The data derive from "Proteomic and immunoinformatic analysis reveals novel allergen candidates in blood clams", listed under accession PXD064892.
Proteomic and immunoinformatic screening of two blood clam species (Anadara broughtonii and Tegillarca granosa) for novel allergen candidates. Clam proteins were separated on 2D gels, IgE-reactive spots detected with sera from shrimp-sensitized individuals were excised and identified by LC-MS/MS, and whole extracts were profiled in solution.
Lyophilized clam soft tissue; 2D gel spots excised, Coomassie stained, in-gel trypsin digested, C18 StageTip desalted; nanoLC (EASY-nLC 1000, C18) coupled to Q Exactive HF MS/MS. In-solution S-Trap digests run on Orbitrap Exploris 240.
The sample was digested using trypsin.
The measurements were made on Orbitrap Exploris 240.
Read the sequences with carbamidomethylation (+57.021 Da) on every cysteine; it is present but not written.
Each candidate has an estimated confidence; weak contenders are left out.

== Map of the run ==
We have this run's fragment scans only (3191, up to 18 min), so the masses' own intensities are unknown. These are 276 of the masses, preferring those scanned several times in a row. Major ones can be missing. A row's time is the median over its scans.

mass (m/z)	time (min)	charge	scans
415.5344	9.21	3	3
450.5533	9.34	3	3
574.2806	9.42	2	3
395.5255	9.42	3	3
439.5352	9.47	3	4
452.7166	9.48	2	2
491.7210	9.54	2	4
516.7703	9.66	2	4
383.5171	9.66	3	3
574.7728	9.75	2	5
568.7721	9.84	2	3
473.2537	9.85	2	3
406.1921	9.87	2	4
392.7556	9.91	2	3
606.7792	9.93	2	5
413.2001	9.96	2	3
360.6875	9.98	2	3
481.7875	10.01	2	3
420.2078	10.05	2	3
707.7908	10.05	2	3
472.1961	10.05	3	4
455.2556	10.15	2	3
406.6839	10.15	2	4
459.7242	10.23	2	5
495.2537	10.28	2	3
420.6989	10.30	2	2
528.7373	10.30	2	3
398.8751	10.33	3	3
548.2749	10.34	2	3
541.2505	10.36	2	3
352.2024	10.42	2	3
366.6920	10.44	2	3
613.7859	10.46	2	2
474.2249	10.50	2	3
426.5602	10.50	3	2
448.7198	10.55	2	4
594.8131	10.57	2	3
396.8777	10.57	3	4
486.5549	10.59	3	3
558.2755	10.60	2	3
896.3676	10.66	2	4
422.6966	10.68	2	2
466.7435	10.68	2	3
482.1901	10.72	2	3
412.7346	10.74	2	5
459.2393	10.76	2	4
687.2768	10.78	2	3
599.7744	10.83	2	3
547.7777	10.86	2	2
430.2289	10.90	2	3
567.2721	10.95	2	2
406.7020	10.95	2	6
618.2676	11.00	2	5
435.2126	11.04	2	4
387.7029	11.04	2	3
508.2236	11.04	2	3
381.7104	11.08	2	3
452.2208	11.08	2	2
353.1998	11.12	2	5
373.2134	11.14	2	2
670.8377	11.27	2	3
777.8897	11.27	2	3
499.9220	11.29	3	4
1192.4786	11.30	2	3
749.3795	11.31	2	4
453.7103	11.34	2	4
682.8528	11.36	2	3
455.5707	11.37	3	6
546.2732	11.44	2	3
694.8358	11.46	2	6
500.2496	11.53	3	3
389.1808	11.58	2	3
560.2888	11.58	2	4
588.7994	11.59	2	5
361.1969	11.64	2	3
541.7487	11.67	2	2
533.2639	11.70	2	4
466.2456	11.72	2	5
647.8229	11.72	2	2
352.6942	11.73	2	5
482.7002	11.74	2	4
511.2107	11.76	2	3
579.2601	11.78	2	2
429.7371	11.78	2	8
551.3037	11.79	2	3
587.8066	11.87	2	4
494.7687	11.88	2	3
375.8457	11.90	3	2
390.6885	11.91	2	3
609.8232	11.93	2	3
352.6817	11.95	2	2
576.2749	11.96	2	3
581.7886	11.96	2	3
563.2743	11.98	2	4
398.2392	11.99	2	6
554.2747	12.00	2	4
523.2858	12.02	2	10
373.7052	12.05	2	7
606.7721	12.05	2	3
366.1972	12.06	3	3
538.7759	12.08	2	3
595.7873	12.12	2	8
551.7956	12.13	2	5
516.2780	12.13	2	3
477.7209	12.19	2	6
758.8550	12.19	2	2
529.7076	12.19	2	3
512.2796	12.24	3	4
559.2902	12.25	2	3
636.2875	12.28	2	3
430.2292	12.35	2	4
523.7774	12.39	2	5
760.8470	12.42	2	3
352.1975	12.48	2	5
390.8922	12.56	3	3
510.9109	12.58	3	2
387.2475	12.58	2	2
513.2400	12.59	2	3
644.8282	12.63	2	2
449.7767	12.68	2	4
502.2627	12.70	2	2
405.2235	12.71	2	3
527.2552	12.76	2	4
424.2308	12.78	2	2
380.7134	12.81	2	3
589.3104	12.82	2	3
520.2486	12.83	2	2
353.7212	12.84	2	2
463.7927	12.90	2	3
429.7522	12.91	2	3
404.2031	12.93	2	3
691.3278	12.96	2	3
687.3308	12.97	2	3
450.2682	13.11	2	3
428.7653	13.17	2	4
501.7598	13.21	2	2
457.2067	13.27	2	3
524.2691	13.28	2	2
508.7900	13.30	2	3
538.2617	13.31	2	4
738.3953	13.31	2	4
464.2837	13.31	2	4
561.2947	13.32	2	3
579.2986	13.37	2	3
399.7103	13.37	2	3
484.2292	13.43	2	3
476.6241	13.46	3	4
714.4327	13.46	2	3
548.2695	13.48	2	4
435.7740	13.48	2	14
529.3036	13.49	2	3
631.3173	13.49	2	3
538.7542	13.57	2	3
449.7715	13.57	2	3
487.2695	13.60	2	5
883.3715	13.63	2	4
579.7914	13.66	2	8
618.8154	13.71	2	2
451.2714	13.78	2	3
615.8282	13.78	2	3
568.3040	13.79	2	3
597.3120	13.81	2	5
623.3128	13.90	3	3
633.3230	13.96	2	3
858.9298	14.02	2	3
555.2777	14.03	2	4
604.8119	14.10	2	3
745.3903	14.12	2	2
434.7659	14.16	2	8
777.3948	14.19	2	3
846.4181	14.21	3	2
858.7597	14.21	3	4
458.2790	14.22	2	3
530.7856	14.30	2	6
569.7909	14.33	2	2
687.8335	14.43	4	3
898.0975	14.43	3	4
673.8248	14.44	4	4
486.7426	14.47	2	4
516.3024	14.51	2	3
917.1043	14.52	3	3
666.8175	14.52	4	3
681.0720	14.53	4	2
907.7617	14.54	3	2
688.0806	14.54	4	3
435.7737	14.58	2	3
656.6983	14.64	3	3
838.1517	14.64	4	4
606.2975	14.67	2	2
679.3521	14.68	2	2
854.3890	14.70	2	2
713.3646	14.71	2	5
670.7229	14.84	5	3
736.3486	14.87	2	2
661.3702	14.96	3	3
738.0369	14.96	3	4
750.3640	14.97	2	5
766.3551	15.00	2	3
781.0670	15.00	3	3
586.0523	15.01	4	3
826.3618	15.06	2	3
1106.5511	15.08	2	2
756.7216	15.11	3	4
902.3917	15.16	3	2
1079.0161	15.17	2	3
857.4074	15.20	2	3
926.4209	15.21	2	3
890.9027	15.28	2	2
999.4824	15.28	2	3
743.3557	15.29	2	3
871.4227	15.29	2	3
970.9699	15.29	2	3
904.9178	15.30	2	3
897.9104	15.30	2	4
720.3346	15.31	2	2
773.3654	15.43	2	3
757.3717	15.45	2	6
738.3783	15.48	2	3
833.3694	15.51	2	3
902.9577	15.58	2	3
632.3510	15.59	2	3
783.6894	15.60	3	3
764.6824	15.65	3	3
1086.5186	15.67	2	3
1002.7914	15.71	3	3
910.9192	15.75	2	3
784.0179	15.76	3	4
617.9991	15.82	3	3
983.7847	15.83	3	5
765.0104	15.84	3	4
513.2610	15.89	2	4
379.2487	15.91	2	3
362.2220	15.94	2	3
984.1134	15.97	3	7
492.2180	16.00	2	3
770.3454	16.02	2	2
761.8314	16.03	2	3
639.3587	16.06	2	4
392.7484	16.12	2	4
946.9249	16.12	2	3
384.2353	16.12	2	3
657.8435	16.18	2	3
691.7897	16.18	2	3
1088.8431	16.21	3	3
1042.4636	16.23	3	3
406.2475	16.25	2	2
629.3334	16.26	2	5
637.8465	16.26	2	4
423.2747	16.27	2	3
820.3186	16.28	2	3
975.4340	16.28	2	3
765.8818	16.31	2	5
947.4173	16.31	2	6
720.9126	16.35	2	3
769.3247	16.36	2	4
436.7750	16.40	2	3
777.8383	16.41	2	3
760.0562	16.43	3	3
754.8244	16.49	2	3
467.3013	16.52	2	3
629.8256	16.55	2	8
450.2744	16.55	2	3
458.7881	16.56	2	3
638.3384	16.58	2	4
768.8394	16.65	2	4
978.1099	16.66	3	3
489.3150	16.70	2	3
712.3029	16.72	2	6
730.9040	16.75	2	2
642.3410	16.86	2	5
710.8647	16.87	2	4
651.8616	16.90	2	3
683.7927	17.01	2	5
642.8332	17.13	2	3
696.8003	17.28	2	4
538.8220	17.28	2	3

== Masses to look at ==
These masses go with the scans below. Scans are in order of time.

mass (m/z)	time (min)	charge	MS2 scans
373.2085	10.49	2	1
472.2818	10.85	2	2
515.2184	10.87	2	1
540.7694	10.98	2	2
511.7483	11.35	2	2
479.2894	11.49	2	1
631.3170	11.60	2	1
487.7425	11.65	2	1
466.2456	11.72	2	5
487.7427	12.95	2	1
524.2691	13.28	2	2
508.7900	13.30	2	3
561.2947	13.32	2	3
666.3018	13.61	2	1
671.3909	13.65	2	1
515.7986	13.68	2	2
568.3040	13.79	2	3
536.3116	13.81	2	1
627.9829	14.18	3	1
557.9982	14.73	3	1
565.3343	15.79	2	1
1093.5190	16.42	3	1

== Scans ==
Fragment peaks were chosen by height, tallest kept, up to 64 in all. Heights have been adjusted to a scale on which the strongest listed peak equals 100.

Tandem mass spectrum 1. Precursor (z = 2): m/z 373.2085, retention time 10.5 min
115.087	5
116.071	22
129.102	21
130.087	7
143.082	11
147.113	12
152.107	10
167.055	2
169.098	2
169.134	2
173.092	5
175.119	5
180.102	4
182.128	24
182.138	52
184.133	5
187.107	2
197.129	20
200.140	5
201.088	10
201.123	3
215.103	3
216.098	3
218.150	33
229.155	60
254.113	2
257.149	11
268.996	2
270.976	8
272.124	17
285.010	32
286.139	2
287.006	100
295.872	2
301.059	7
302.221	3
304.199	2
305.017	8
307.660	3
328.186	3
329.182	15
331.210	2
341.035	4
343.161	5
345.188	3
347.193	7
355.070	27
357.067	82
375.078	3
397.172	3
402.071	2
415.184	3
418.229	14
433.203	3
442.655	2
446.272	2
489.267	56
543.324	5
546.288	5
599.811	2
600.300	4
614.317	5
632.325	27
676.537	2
Match: LE(+14.02)AAEAK
Probability: 0.90
Other contenders: none close
Assigned peaks:
115.087	5	?
116.071	22	?
129.102	21	y1-18
130.087	7	y1-17
143.082	11	?
147.113	12	y1
152.107	10	?
167.055	2	?
169.098	2	?
169.134	2	?
173.092	5	?
175.119	5	?
180.102	4	?
182.128	24	?
182.138	52	?
184.133	5	?
187.107	2	?
197.129	20	?
200.140	5	y2-18
201.088	10	?
201.123	3	y2-17
215.103	3	?
216.098	3	?
218.150	33	y2
229.155	60	a2
254.113	2	internal AAE-18
257.149	11	b2
268.996	2	?
270.976	8	?
272.124	17	internal AAE
285.010	32	?
286.139	2	internal E(+14.02)AA
287.006	100	?
295.872	2	?
301.059	7	?
302.221	3	?
304.199	2	?
305.017	8	?
307.660	3	y6-18^2
328.186	3	b3
329.182	15	y3-18
331.210	2	?
341.035	4	?
343.161	5	internal AAEA
345.188	3	?
347.193	7	y3
355.070	27	?
357.067	82	?
375.078	3	?
397.172	3	?
402.071	2	?
415.184	3	internal E(+14.02)AAE
418.229	14	y4
433.203	3	?
442.655	2	?
446.272	2	?
489.267	56	y5
543.324	5	?
546.288	5	?
599.811	2	?
600.300	4	?
614.317	5	y6-18
632.325	27	y6
676.537	2	?

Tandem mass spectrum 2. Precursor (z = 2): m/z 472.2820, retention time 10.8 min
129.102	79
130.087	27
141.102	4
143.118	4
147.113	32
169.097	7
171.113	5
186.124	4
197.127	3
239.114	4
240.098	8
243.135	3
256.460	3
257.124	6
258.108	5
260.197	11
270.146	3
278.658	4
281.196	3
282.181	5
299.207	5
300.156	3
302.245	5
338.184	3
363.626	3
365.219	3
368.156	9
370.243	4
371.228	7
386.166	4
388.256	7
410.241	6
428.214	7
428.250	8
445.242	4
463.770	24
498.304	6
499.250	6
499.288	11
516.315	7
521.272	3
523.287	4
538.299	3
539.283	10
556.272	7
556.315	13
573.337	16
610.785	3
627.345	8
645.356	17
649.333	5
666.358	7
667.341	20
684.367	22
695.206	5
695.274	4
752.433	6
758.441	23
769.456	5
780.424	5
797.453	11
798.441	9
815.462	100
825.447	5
Match: KGLEQQIK
Probability: 0.99
Other contenders: none close
Assigned peaks:
129.102	79	y1-18
130.087	27	y1-17
141.102	4	?
143.118	4	internal GL-28
147.113	32	y1
169.097	7	b2-17
171.113	5	internal GL
186.124	4	b2
197.127	3	?
239.114	4	?
240.098	8	internal EQ-18
243.135	3	internal LE
256.460	3	?
257.124	6	internal QQ
258.108	5	internal EQ
260.197	11	y2
270.146	3	b5-17^2
278.658	4	b5^2
281.196	3	b3-18
282.181	5	b3-17
299.207	5	b3
300.156	3	internal GLE
302.245	5	?
338.184	3	?
363.626	3	?
365.219	3	?
368.156	9	internal EQQ-18
370.243	4	y3-18
371.228	7	y3-17
386.166	4	internal EQQ
388.256	7	y3
410.241	6	b4-18
428.214	7	internal GLEQ
428.250	8	b4
445.242	4	?
463.770	24	precursor-17^2
498.304	6	y4-18
499.250	6	internal LEQQ
499.288	11	y4-17
516.315	7	y4
521.272	3	?
523.287	4	?
538.299	3	b5-18
539.283	10	b5-17
556.272	7	?
556.315	13	?
573.337	16	?
610.785	3	?
627.345	8	y5-18
645.356	17	y5
649.333	5	?
666.358	7	b6-18
667.341	20	b6-17
684.367	22	b6
695.206	5	?
695.274	4	?
752.433	6	?
758.441	23	y6
769.456	5	a7
780.424	5	b7-17
797.453	11	b7
798.441	9	y7-17
815.462	100	y7
825.447	5	?

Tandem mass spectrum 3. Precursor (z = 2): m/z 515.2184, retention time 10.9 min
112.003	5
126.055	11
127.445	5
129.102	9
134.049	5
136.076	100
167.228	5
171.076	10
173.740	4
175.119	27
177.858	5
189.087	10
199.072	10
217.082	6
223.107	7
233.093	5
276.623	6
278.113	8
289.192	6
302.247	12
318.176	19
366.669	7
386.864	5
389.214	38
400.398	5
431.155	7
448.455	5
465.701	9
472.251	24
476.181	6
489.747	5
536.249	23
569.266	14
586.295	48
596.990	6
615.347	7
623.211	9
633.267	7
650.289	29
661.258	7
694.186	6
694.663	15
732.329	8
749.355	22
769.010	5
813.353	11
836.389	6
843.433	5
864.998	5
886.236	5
Match: ESYNM(+15.99)AE(+14.02)R
Probability: 0.90
Other contenders: none close
Assigned peaks:
112.003	5	?
126.055	11	?
127.445	5	?
129.102	9	?
134.049	5	?
136.076	100	imm Y
167.228	5	?
171.076	10	?
173.740	4	?
175.119	27	y1
177.858	5	?
189.087	10	a2
199.072	10	b2-18
217.082	6	b2
223.107	7	?
233.093	5	?
276.623	6	?
278.113	8	internal YN
289.192	6	?
302.247	12	?
318.176	19	y2
366.669	7	?
386.864	5	?
389.214	38	y3
400.398	5	?
431.155	7	?
448.455	5	?
465.701	9	?
472.251	24	y4-64
476.181	6	b4-18
489.747	5	?
536.249	23	y4
569.266	14	?
586.295	48	y5-64
596.990	6	?
615.347	7	?
623.211	9	b5-18
633.267	7	y5-17
650.289	29	y5
661.258	7	?
694.186	6	?
694.663	15	?
732.329	8	?
749.355	22	y6-64
769.010	5	?
813.353	11	y6
836.389	6	y7-64
843.433	5	?
864.998	5	?
886.236	5	?

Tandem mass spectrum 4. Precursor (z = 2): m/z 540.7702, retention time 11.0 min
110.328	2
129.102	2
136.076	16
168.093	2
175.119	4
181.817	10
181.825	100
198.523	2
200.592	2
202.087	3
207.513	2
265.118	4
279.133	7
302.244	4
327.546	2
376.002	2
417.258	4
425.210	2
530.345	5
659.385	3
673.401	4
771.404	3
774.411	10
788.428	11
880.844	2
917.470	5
Match: YEEEINKR
Probability: 0.35
Other contenders: YEDE(+14.02)INKR, probability 0.30; YED(+14.02)EINKR, probability 0.15; YE(+14.02)DEINKR, probability 0.05
Assigned peaks for the leading candidate:
110.328	2	?
129.102	2	?
136.076	16	imm Y
168.093	2	?
175.119	4	y1
181.817	10	?
181.825	100	?
198.523	2	?
200.592	2	?
202.087	3	?
207.513	2	?
265.118	4	a2
279.133	7	?
302.244	4	?
327.546	2	?
376.002	2	?
417.258	4	y3
425.210	2	?
530.345	5	y4
659.385	3	y5
673.401	4	?
771.404	3	y6-17
774.411	10	?
788.428	11	y6
880.844	2	?
917.470	5	y7

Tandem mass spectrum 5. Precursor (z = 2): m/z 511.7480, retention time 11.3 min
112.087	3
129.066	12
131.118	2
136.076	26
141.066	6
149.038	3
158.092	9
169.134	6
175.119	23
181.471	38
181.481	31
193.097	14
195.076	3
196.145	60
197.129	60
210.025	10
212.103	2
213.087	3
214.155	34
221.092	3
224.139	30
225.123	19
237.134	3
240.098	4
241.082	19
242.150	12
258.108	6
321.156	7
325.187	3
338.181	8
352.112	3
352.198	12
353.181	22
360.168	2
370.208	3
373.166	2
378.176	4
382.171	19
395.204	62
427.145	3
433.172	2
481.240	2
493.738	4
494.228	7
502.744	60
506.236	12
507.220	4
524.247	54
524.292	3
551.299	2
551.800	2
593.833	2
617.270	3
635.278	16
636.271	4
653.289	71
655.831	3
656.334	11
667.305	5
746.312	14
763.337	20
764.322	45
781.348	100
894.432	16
Match: QLQEEGYR
Probability: 0.99
Other contenders: none close
Assigned peaks:
112.087	3	imm R-17
129.066	12	?
131.118	2	?
136.076	26	imm Y
141.066	6	?
149.038	3	?
158.092	9	y1-17
169.134	6	?
175.119	23	y1
181.471	38	?
181.481	31	?
193.097	14	internal GY-28
195.076	3	?
196.145	60	?
197.129	60	?
210.025	10	?
212.103	2	?
213.087	3	?
214.155	34	a2
221.092	3	internal GY
224.139	30	b2-18
225.123	19	b2-17
237.134	3	?
240.098	4	internal QE-18
241.082	19	?
242.150	12	b2
258.108	6	internal QE
321.156	7	y2-17
325.187	3	?
338.181	8	y2
352.112	3	?
352.198	12	b3-18
353.181	22	b3-17
360.168	2	?
370.208	3	b3
373.166	2	?
378.176	4	y3-17
382.171	19	y6-18^2
395.204	62	y3
427.145	3	?
433.172	2	?
481.240	2	b4-18
493.738	4	?
494.228	7	?
502.744	60	precursor-18^2
506.236	12	y4-18
507.220	4	y4-17
524.247	54	y4
524.292	3	?
551.299	2	?
551.800	2	?
593.833	2	?
617.270	3	?
635.278	16	y5-18
636.271	4	?
653.289	71	y5
655.831	3	?
656.334	11	?
667.305	5	b6-18
746.312	14	?
763.337	20	y6-18
764.322	45	y6-17
781.348	100	y6
894.432	16	y7

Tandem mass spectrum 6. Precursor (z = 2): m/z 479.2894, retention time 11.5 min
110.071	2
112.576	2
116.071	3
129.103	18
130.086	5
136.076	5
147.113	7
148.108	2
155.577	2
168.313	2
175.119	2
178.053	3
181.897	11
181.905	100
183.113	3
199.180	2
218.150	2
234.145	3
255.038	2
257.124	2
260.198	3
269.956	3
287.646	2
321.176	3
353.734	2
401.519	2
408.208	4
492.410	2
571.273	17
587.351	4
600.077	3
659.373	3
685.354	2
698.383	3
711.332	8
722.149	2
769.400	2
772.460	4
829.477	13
Match: KGLE(+14.02)QQIK
Probability: 0.40
Other contenders: none close
Assigned peaks:
110.071	2	?
112.576	2	?
116.071	3	?
129.103	18	y1-18
130.086	5	y1-17
136.076	5	?
147.113	7	y1
148.108	2	?
155.577	2	?
168.313	2	?
175.119	2	?
178.053	3	?
181.897	11	?
181.905	100	?
183.113	3	?
199.180	2	?
218.150	2	?
234.145	3	?
255.038	2	?
257.124	2	?
260.198	3	y2
269.956	3	?
287.646	2	?
321.176	3	?
353.734	2	?
401.519	2	?
408.208	4	?
492.410	2	?
571.273	17	?
587.351	4	?
600.077	3	?
659.373	3	y5
685.354	2	?
698.383	3	b6
711.332	8	?
722.149	2	?
769.400	2	?
772.460	4	y6
829.477	13	y7

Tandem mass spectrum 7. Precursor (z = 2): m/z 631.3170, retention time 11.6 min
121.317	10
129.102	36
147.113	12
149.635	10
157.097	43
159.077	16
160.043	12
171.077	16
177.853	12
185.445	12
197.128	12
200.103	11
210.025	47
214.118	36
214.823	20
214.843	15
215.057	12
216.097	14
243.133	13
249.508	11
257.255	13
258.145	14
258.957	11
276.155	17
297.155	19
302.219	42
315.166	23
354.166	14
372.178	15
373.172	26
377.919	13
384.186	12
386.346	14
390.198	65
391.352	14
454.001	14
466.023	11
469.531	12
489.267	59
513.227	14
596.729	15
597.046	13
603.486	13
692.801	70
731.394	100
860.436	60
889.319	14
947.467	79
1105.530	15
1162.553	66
Match: none found

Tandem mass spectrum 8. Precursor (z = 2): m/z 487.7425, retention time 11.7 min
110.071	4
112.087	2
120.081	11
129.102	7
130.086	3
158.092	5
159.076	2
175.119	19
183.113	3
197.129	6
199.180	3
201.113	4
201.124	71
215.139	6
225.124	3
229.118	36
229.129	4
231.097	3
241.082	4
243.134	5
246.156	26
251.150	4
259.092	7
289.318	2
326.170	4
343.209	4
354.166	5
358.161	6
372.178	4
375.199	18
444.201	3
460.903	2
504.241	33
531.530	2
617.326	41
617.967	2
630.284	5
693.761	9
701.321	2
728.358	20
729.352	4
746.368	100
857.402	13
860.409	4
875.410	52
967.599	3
Match: (+28.03)-AEELEEAR
Probability: 0.85
Other contenders: none close
Assigned peaks:
110.071	4	?
112.087	2	imm R-17
120.081	11	?
129.102	7	?
130.086	3	?
158.092	5	y1-17
159.076	2	?
175.119	19	y1
183.113	3	?
197.129	6	?
199.180	3	?
201.113	4	?
201.124	71	a2
215.139	6	internal EL-28
225.124	3	internal EL-18
229.118	36	b2
229.129	4	y2-17
231.097	3	internal EE-28
241.082	4	internal EE-18
243.134	5	internal EL
246.156	26	y2
251.150	4	?
259.092	7	internal EE
289.318	2	?
326.170	4	?
343.209	4	?
354.166	5	internal EEL-18
358.161	6	b3
372.178	4	internal EEL
375.199	18	y3
444.201	3	?
460.903	2	?
504.241	33	y4
531.530	2	?
617.326	41	y5
617.967	2	?
630.284	5	?
693.761	9	?
701.321	2	?
728.358	20	y6-18
729.352	4	?
746.368	100	y6
857.402	13	y7-18
860.409	4	?
875.410	52	y7
967.599	3	?

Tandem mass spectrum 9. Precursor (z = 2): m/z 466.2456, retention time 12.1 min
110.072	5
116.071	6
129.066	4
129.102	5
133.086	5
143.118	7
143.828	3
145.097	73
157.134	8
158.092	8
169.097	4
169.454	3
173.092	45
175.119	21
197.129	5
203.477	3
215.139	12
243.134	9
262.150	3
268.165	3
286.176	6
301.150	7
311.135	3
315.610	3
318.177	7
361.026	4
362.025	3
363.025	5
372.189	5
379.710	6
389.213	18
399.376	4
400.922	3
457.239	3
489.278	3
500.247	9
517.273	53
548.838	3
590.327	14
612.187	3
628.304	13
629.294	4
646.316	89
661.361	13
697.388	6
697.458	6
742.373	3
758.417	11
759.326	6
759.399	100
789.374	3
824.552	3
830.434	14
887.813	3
Match: TALEQAE(+14.02)R
Probability: 0.90
Other contenders: none close
Assigned peaks:
110.072	5	?
116.071	6	?
129.066	4	?
129.102	5	?
133.086	5	?
143.118	7	?
143.828	3	?
145.097	73	a2
157.134	8	?
158.092	8	y1-17
169.097	4	?
169.454	3	?
173.092	45	b2
175.119	21	y1
197.129	5	?
203.477	3	?
215.139	12	internal LE-28
243.134	9	internal LE
262.150	3	?
268.165	3	b3-18
286.176	6	b3
301.150	7	y2-17
311.135	3	?
315.610	3	?
318.177	7	y2
361.026	4	?
362.025	3	?
363.025	5	?
372.189	5	y3-17
379.710	6	?
389.213	18	y3
399.376	4	?
400.922	3	?
457.239	3	precursor-18^2
489.278	3	?
500.247	9	y4-17
517.273	53	y4
548.838	3	?
590.327	14	?
612.187	3	?
628.304	13	y5-18
629.294	4	y5-17
646.316	89	y5
661.361	13	?
697.388	6	?
697.458	6	?
742.373	3	y6-17
758.417	11	?
759.326	6	?
759.399	100	y6
789.374	3	?
824.552	3	?
830.434	14	y7
887.813	3	?

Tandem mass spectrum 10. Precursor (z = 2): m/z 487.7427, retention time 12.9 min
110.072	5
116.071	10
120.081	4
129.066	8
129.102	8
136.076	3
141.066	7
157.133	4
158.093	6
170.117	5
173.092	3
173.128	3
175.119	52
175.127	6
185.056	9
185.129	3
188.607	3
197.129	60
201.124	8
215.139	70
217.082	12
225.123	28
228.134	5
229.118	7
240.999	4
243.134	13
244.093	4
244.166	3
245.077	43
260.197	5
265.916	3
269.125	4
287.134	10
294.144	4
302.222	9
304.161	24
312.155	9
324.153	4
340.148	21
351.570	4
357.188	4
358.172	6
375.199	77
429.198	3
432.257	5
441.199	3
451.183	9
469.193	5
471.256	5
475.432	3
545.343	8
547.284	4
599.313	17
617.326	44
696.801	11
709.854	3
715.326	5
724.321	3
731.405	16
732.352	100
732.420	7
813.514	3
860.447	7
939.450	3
Match: no peptide assigned

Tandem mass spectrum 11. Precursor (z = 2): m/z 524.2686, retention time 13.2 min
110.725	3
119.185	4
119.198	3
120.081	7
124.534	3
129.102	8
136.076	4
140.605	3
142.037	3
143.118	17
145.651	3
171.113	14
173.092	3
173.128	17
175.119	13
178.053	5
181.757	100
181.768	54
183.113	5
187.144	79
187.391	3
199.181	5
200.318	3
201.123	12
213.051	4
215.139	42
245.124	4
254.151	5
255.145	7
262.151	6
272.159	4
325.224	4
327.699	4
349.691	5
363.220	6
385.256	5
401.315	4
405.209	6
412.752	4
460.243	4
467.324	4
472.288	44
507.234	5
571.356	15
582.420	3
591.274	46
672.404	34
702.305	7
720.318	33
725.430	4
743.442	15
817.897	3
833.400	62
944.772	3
Match: TLLEGEE(+14.02)SR
Probability: 0.85
Other contenders: none close
Assigned peaks:
110.725	3	?
119.185	4	?
119.198	3	?
120.081	7	?
124.534	3	?
129.102	8	?
136.076	4	?
140.605	3	?
142.037	3	?
143.118	17	?
145.651	3	?
171.113	14	?
173.092	3	?
173.128	17	?
175.119	13	y1
178.053	5	?
181.757	100	?
181.768	54	?
183.113	5	?
187.144	79	a2
187.391	3	?
199.181	5	?
200.318	3	?
201.123	12	?
213.051	4	?
215.139	42	b2
245.124	4	y2-17
254.151	5	?
255.145	7	?
262.151	6	y2
272.159	4	?
325.224	4	?
327.699	4	?
349.691	5	?
363.220	6	?
385.256	5	?
401.315	4	?
405.209	6	y3
412.752	4	?
460.243	4	?
467.324	4	?
472.288	44	?
507.234	5	?
571.356	15	?
582.420	3	?
591.274	46	y5
672.404	34	?
702.305	7	y6-18
720.318	33	y6
725.430	4	?
743.442	15	?
817.897	3	?
833.400	62	y7
944.772	3	?

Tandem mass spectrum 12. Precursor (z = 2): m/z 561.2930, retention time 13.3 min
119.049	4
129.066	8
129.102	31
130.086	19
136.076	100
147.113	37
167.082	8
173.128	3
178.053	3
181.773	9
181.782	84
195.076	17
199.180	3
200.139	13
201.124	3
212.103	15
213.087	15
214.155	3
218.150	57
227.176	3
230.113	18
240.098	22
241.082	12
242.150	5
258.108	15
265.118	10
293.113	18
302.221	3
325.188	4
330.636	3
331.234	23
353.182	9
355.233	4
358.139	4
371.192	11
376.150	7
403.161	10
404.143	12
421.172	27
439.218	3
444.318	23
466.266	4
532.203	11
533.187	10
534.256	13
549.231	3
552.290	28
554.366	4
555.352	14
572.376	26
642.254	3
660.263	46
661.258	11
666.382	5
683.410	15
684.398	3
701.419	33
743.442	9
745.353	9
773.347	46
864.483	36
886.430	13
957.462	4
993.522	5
Match: QEYEQLIAK
Probability: 0.99
Other contenders: none close
Assigned peaks:
119.049	4	?
129.066	8	?
129.102	31	y1-18
130.086	19	y1-17
136.076	100	imm Y
147.113	37	y1
167.082	8	?
173.128	3	?
178.053	3	?
181.773	9	?
181.782	84	?
195.076	17	?
199.180	3	internal LI-28
200.139	13	y2-18
201.124	3	y2-17
212.103	15	?
213.087	15	?
214.155	3	internal QL-28
218.150	57	y2
227.176	3	internal LI
230.113	18	a2
240.098	22	b2-18
241.082	12	b2-17
242.150	5	internal QL
258.108	15	b2
265.118	10	internal EY-28
293.113	18	internal EY
302.221	3	?
325.188	4	?
330.636	3	?
331.234	23	y3
353.182	9	internal EQL-18
355.233	4	internal QLI
358.139	4	?
371.192	11	internal EQL
376.150	7	?
403.161	10	b3-18
404.143	12	b3-17
421.172	27	b3
439.218	3	?
444.318	23	y4
466.266	4	?
532.203	11	b4-18
533.187	10	b4-17
534.256	13	internal YEQL
549.231	3	?
552.290	28	precursor-18^2
554.366	4	?
555.352	14	y5-17
572.376	26	y5
642.254	3	?
660.263	46	b5-18
661.258	11	?
666.382	5	?
683.410	15	y6-18
684.398	3	y6-17
701.419	33	y6
743.442	9	?
745.353	9	?
773.347	46	b6-18
864.483	36	y7
886.430	13	b7-18
957.462	4	b8-18
993.522	5	y8

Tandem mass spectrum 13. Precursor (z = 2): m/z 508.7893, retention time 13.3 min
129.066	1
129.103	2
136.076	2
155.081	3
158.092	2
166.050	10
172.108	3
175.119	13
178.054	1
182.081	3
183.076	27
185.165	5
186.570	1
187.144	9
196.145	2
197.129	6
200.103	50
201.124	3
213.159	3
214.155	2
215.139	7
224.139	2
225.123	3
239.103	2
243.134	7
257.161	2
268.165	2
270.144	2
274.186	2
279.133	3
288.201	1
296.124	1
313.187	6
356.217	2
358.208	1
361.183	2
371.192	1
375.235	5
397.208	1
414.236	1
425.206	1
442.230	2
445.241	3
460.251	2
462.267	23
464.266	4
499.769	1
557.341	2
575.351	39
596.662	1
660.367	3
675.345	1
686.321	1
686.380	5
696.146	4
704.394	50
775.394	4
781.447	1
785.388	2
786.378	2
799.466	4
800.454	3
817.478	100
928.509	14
Match: unknown

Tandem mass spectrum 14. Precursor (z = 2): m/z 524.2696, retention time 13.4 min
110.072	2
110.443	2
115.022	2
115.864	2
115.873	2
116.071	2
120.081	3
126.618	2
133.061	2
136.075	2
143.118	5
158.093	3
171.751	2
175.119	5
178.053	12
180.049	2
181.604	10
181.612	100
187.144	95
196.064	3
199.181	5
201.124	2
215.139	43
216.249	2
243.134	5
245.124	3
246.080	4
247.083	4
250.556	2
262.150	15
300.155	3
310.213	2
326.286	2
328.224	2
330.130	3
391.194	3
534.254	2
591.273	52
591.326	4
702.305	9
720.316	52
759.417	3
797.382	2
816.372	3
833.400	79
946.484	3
Same precursor as scan 11 and at about the same time. A modification may sit on another residue here, which would move the fragments between the two sites. Recurring here: scan 11's b2, y1, y2, y5, y6 and y7.
Match: TLLEGE(+14.02)ESR
Probability: 0.85
Other contenders: none close
Assigned peaks:
110.072	2	?
110.443	2	?
115.022	2	?
115.864	2	?
115.873	2	?
116.071	2	?
120.081	3	?
126.618	2	?
133.061	2	?
136.075	2	?
143.118	5	?
158.093	3	y1-17
171.751	2	?
175.119	5	y1
178.053	12	?
180.049	2	?
181.604	10	?
181.612	100	?
187.144	95	a2
196.064	3	?
199.181	5	?
201.124	2	?
215.139	43	b2
216.249	2	?
243.134	5	internal LE
245.124	3	y2-17
246.080	4	?
247.083	4	?
250.556	2	?
262.150	15	y2
300.155	3	internal LEG
310.213	2	b3-18
326.286	2	?
328.224	2	b3
330.130	3	internal EGE(+14.02)
391.194	3	y3
534.254	2	y4
591.273	52	y5
591.326	4	?
702.305	9	y6-18
720.316	52	y6
759.417	3	?
797.382	2	?
816.372	3	y7-17
833.400	79	y7
946.484	3	y8

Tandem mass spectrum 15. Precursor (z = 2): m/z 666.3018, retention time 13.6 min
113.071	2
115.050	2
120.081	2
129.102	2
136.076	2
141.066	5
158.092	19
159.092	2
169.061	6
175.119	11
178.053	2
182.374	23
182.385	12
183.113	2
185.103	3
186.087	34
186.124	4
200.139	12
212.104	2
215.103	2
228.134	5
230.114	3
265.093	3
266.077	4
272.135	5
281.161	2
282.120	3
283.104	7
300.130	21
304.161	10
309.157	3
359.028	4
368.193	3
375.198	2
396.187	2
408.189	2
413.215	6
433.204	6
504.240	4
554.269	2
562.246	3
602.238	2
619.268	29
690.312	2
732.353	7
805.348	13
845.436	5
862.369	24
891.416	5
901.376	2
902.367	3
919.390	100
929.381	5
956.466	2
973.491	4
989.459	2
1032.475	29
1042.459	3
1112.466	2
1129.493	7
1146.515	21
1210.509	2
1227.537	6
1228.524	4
Match: NANLGGWGEEER
Probability: 0.99
Other contenders: none close
Assigned peaks:
113.071	2	?
115.050	2	internal GG
120.081	2	?
129.102	2	?
136.076	2	?
141.066	5	?
158.092	19	a2
159.092	2	imm W
169.061	6	b2-17
175.119	11	y1
178.053	2	?
182.374	23	?
182.385	12	?
183.113	2	?
185.103	3	?
186.087	34	b2
186.124	4	?
200.139	12	internal NL-28
212.104	2	?
215.103	2	?
228.134	5	internal NL
230.114	3	?
265.093	3	?
266.077	4	?
272.135	5	a3
281.161	2	?
282.120	3	b3-18
283.104	7	b3-17
300.130	21	b3
304.161	10	y2
309.157	3	?
359.028	4	?
368.193	3	?
375.198	2	?
396.187	2	b4-17
408.189	2	?
413.215	6	b4
433.204	6	y3
504.240	4	?
554.269	2	?
562.246	3	y4
602.238	2	y5-17
619.268	29	y5
690.312	2	?
732.353	7	?
805.348	13	y6
845.436	5	?
862.369	24	y7
891.416	5	?
901.376	2	y8-18
902.367	3	y8-17
919.390	100	y8
929.381	5	?
956.466	2	?
973.491	4	?
989.459	2	?
1032.475	29	y9
1042.459	3	?
1112.466	2	?
1129.493	7	y10-17
1146.515	21	y10
1210.509	2	?
1227.537	6	?
1228.524	4	?

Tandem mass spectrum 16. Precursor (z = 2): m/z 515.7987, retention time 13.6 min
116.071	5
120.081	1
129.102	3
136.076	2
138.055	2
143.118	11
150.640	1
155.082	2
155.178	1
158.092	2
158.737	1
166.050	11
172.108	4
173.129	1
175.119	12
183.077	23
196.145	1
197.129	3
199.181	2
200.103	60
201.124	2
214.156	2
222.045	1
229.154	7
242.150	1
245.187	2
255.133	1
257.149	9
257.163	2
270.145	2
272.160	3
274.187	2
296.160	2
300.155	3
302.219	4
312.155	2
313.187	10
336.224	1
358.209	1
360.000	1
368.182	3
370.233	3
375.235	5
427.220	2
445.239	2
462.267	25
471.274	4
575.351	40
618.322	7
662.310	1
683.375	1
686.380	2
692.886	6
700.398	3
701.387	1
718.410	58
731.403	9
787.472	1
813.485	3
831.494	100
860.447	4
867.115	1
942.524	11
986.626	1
Match: none found

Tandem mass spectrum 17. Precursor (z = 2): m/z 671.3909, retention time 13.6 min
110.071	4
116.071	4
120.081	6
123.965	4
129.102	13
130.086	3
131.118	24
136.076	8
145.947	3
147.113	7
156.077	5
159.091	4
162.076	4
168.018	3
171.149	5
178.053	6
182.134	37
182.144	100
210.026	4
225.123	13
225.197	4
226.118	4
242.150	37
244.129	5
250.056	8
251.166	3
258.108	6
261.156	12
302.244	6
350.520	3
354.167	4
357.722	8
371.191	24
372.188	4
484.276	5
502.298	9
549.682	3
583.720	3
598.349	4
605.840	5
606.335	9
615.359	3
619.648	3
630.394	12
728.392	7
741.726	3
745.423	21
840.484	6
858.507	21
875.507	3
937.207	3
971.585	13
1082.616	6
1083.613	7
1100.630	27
Match: not identified

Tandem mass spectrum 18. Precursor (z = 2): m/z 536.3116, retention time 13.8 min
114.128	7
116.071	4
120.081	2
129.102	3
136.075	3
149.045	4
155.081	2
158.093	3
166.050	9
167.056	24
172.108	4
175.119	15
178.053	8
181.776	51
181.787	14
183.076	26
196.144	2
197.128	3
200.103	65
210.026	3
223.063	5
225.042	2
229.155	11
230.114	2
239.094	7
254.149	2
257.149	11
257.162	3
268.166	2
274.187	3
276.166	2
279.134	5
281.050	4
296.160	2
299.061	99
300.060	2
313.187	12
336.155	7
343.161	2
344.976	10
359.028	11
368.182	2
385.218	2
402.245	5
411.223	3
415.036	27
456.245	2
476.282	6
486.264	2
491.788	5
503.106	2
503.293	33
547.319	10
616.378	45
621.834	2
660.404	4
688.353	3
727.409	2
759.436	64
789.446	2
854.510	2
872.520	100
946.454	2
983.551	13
Match: AQLE(+14.02)LTQVR
Probability: 0.90
Other contenders: none close
Assigned peaks:
114.128	7	?
116.071	4	?
120.081	2	?
129.102	3	?
136.075	3	?
149.045	4	?
155.081	2	?
158.093	3	y1-17
166.050	9	?
167.056	24	?
172.108	4	a2
175.119	15	y1
178.053	8	?
181.776	51	?
181.787	14	?
183.076	26	b2-17
196.144	2	?
197.128	3	?
200.103	65	b2
210.026	3	?
223.063	5	?
225.042	2	?
229.155	11	internal LE(+14.02)-28
230.114	2	internal TQ
239.094	7	?
254.149	2	?
257.149	11	internal LE(+14.02)
257.162	3	y2-17
268.166	2	?
274.187	3	y2
276.166	2	?
279.134	5	?
281.050	4	?
296.160	2	b3-17
299.061	99	?
300.060	2	?
313.187	12	b3
336.155	7	?
343.161	2	?
344.976	10	?
359.028	11	?
368.182	2	?
385.218	2	y3-17
402.245	5	y3
411.223	3	?
415.036	27	?
456.245	2	b4
476.282	6	?
486.264	2	y4-17
491.788	5	y8-18^2
503.106	2	?
503.293	33	y4
547.319	10	?
616.378	45	y5
621.834	2	?
660.404	4	?
688.353	3	?
727.409	2	?
759.436	64	y6
789.446	2	?
854.510	2	y7-18
872.520	100	y7
946.454	2	?
983.551	13	y8-17

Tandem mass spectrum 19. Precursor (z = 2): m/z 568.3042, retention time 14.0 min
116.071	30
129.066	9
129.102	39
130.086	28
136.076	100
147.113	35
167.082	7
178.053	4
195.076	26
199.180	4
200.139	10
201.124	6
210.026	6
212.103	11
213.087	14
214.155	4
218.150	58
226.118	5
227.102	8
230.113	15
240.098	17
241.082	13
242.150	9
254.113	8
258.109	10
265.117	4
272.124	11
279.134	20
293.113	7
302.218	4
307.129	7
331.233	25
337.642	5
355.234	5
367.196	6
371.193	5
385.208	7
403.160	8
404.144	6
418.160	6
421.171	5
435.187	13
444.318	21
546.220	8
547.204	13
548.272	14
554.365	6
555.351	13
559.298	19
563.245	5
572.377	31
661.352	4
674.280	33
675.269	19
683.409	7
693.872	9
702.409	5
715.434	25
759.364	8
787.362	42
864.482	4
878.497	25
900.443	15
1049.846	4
Against scan 12, this peptide measures about 14.02 Da heavier. Recurring here: that scan's b2, b3, y1, y2, y3, y4 and y5. Shifted by that mass: that scan's y6 to 715.434, y7 to 878.497.
Match: QEYE(+14.02)QLIAK
Probability: 0.90
Other contenders: none close
Assigned peaks:
116.071	30	?
129.066	9	?
129.102	39	y1-18
130.086	28	y1-17
136.076	100	imm Y
147.113	35	y1
167.082	7	?
178.053	4	?
195.076	26	?
199.180	4	?
200.139	10	y2-18
201.124	6	y2-17
210.026	6	?
212.103	11	?
213.087	14	?
214.155	4	internal QL-28
218.150	58	y2
226.118	5	?
227.102	8	?
230.113	15	a2
240.098	17	b2-18
241.082	13	b2-17
242.150	9	internal QL
254.113	8	internal E(+14.02)Q-18
258.109	10	b2
265.117	4	internal EY-28
272.124	11	internal E(+14.02)Q
279.134	20	internal YE(+14.02)-28
293.113	7	internal EY
302.218	4	?
307.129	7	internal YE(+14.02)
331.233	25	y3
337.642	5	?
355.234	5	internal QLI
367.196	6	internal E(+14.02)QL-18
371.193	5	?
385.208	7	internal E(+14.02)QL
403.160	8	b3-18
404.144	6	b3-17
418.160	6	?
421.171	5	b3
435.187	13	internal YE(+14.02)Q
444.318	21	y4
546.220	8	b4-18
547.204	13	b4-17
548.272	14	internal YE(+14.02)QL
554.365	6	?
555.351	13	y5-17
559.298	19	precursor-18^2
563.245	5	?
572.377	31	y5
661.352	4	?
674.280	33	b5-18
675.269	19	b5-17
683.409	7	?
693.872	9	?
702.409	5	?
715.434	25	y6
759.364	8	?
787.362	42	b6-18
864.482	4	?
878.497	25	y7
900.443	15	b7-18
1049.846	4	?

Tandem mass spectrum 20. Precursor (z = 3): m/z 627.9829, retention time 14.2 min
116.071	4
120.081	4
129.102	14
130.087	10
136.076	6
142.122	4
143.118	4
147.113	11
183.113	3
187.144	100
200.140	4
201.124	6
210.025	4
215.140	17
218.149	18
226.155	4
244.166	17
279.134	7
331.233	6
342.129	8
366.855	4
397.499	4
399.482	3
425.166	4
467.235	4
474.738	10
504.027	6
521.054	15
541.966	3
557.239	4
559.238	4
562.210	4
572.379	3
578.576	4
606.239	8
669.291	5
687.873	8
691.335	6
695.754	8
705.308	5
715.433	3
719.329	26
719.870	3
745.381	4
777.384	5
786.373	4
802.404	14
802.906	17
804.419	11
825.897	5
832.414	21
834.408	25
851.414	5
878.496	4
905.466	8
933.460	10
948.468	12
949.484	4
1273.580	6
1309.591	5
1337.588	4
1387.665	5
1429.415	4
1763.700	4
Against scan 19, the neutral mass is about 746.33 Da heavier. The peaks in common include that scan's y1, y2, y3, y5, y6 and y7.
Match: TLNDM(+15.99)RQEYE(+14.02)QLIAK
Probability: 0.90
Other contenders: none close
Assigned peaks:
116.071	4	?
120.081	4	?
129.102	14	y1-18
130.087	10	y1-17
136.076	6	imm Y
142.122	4	?
143.118	4	?
147.113	11	y1
183.113	3	?
187.144	100	a2
200.140	4	y2-18
201.124	6	y2-17
210.025	4	?
215.140	17	b2
218.149	18	y2
226.155	4	?
244.166	17	?
279.134	7	?
331.233	6	y3
342.129	8	?
366.855	4	?
397.499	4	?
399.482	3	?
425.166	4	?
467.235	4	?
474.738	10	?
504.027	6	?
521.054	15	?
541.966	3	?
557.239	4	?
559.238	4	?
562.210	4	?
572.379	3	y5
578.576	4	?
606.239	8	?
669.291	5	?
687.873	8	y11-64^2
691.335	6	?
695.754	8	?
705.308	5	?
715.433	3	y6
719.329	26	?
719.870	3	y11^2
745.381	4	y12-64^2
777.384	5	y12^2
786.373	4	?
802.404	14	y13-64^2
802.906	17	y13-64^2 iso1
804.419	11	?
825.897	5	y13-17^2
832.414	21	?
834.408	25	y13^2
851.414	5	?
878.496	4	y7
905.466	8	?
933.460	10	?
948.468	12	?
949.484	4	?
1273.580	6	?
1309.591	5	?
1337.588	4	?
1387.665	5	?
1429.415	4	?
1763.700	4	?

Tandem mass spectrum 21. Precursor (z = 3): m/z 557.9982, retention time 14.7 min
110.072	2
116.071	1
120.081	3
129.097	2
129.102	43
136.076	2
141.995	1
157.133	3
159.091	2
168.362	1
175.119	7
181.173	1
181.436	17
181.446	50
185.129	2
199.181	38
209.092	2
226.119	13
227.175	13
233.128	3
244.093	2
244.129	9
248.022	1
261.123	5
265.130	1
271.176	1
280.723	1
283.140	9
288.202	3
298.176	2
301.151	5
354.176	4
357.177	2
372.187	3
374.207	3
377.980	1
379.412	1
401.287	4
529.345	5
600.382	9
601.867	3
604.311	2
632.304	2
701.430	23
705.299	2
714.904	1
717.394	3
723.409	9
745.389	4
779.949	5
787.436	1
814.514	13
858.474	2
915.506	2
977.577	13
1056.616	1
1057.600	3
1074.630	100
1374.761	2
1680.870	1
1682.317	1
Match: ILAGDKPYITAQILR
Probability: 0.99
Other contenders: none close
Assigned peaks:
110.072	2	?
116.071	1	?
120.081	3	?
129.097	2	?
129.102	43	?
136.076	2	imm Y
141.995	1	?
157.133	3	internal LA-28
159.091	2	?
168.362	1	?
175.119	7	y1
181.173	1	?
181.436	17	?
181.446	50	?
185.129	2	internal LA
199.181	38	a2
209.092	2	?
226.119	13	?
227.175	13	b2
233.128	3	internal PY-28
244.093	2	internal AGD
244.129	9	internal DK
248.022	1	?
261.123	5	internal PY
265.130	1	?
271.176	1	y2-17
280.723	1	?
283.140	9	?
288.202	3	y2
298.176	2	?
301.151	5	internal GDK
354.176	4	?
357.177	2	internal LAGD
372.187	3	internal AGDK
374.207	3	internal PYI
377.980	1	?
379.412	1	?
401.287	4	y3
529.345	5	y4
600.382	9	y5
601.867	3	y10^2
604.311	2	?
632.304	2	?
701.430	23	y6
705.299	2	?
714.904	1	?
717.394	3	?
723.409	9	y13^2
745.389	4	?
779.949	5	y14^2
787.436	1	?
814.514	13	y7
858.474	2	b8
915.506	2	?
977.577	13	y8
1056.616	1	y9-18
1057.600	3	y9-17
1074.630	100	y9
1374.761	2	y12
1680.870	1	?
1682.317	1	?

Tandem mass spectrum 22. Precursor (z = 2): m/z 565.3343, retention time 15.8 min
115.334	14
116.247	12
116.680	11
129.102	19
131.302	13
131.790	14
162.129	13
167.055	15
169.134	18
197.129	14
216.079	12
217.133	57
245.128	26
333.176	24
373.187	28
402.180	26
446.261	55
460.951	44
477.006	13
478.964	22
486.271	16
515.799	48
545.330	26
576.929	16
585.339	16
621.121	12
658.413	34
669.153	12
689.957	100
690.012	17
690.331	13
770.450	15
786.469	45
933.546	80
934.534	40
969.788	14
Match: VPFQLVLGEK
Probability: 0.99
Other contenders: none close
Assigned peaks:
115.334	14	?
116.247	12	?
116.680	11	?
129.102	19	y1-18
131.302	13	?
131.790	14	?
162.129	13	?
167.055	15	?
169.134	18	a2
197.129	14	b2
216.079	12	?
217.133	57	?
245.128	26	?
333.176	24	y3
373.187	28	internal PFQ
402.180	26	?
446.261	55	y4
460.951	44	?
477.006	13	?
478.964	22	?
486.271	16	internal PFQL
515.799	48	y9^2
545.330	26	y5
576.929	16	?
585.339	16	b5
621.121	12	?
658.413	34	y6
669.153	12	?
689.957	100	?
690.012	17	?
690.331	13	?
770.450	15	?
786.469	45	y7
933.546	80	y8
934.534	40	?
969.788	14	?

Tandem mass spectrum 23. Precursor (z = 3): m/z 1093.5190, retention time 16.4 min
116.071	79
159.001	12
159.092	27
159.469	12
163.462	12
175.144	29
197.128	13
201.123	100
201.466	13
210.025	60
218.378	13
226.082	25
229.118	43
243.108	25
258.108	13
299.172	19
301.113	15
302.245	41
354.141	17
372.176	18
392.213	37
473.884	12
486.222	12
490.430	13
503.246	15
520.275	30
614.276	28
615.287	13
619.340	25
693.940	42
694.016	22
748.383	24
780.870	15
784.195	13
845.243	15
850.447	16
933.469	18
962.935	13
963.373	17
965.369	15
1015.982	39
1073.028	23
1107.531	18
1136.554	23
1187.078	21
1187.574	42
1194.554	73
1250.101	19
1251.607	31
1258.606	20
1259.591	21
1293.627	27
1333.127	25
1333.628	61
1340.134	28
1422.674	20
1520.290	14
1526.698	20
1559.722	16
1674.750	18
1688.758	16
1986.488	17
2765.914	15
Match: DIE(+14.02)NQYETQITQIEHEVSSSGQEVQSSAK
Probability: 0.90
Other contenders: none close
Assigned peaks:
116.071	79	?
159.001	12	?
159.092	27	?
159.469	12	?
163.462	12	?
175.144	29	?
197.128	13	?
201.123	100	a2
201.466	13	?
210.025	60	?
218.378	13	?
226.082	25	?
229.118	43	b2
243.108	25	internal NQ
258.108	13	internal E(+14.02)N
299.172	19	?
301.113	15	?
302.245	41	?
354.141	17	?
372.176	18	b3
392.213	37	y4
473.884	12	?
486.222	12	b4
490.430	13	?
503.246	15	y5-17
520.275	30	y5
614.276	28	b5
615.287	13	?
619.340	25	y6
693.940	42	?
694.016	22	?
748.383	24	y7
780.870	15	?
784.195	13	?
845.243	15	?
850.447	16	?
933.469	18	y9
962.935	13	?
963.373	17	?
965.369	15	?
1015.982	39	y19^2
1073.028	23	?
1107.531	18	y11
1136.554	23	y21^2
1187.078	21	y22^2
1187.574	42	y22^2 iso1
1194.554	73	y12
1250.101	19	?
1251.607	31	y23^2
1258.606	20	?
1259.591	21	?
1293.627	27	y13
1333.127	25	y24^2
1333.628	61	y24^2 iso1
1340.134	28	?
1422.674	20	y14
1520.290	14	?
1526.698	20	?
1559.722	16	y15
1674.750	18	?
1688.758	16	y16
1986.488	17	?
2765.914	15	?

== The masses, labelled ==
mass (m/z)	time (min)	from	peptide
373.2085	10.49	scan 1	LE(+14.02)AAEAK
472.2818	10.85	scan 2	KGLEQQIK
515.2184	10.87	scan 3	ESYNM(+15.99)AE(+14.02)R
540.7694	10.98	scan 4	YEEEINKR (only a guess)
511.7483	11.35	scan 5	QLQEEGYR
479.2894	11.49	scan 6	KGLE(+14.02)QQIK (only a guess)
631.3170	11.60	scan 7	no label
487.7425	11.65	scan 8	(+28.03)-AEELEEAR
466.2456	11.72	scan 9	TALEQAE(+14.02)R
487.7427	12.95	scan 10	no label
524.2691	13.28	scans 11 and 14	TLLEGEE(+14.02)SR
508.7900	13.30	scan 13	no label
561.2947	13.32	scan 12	QEYEQLIAK
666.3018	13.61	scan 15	NANLGGWGEEER
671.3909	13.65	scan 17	no label
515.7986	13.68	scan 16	no label
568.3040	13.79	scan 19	QEYE(+14.02)QLIAK
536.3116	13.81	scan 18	AQLE(+14.02)LTQVR
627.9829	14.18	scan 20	TLNDM(+15.99)RQEYE(+14.02)QLIAK
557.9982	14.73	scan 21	ILAGDKPYITAQILR
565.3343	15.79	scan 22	VPFQLVLGEK
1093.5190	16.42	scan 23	DIE(+14.02)NQYETQITQIEHEVSSSGQEVQSSAK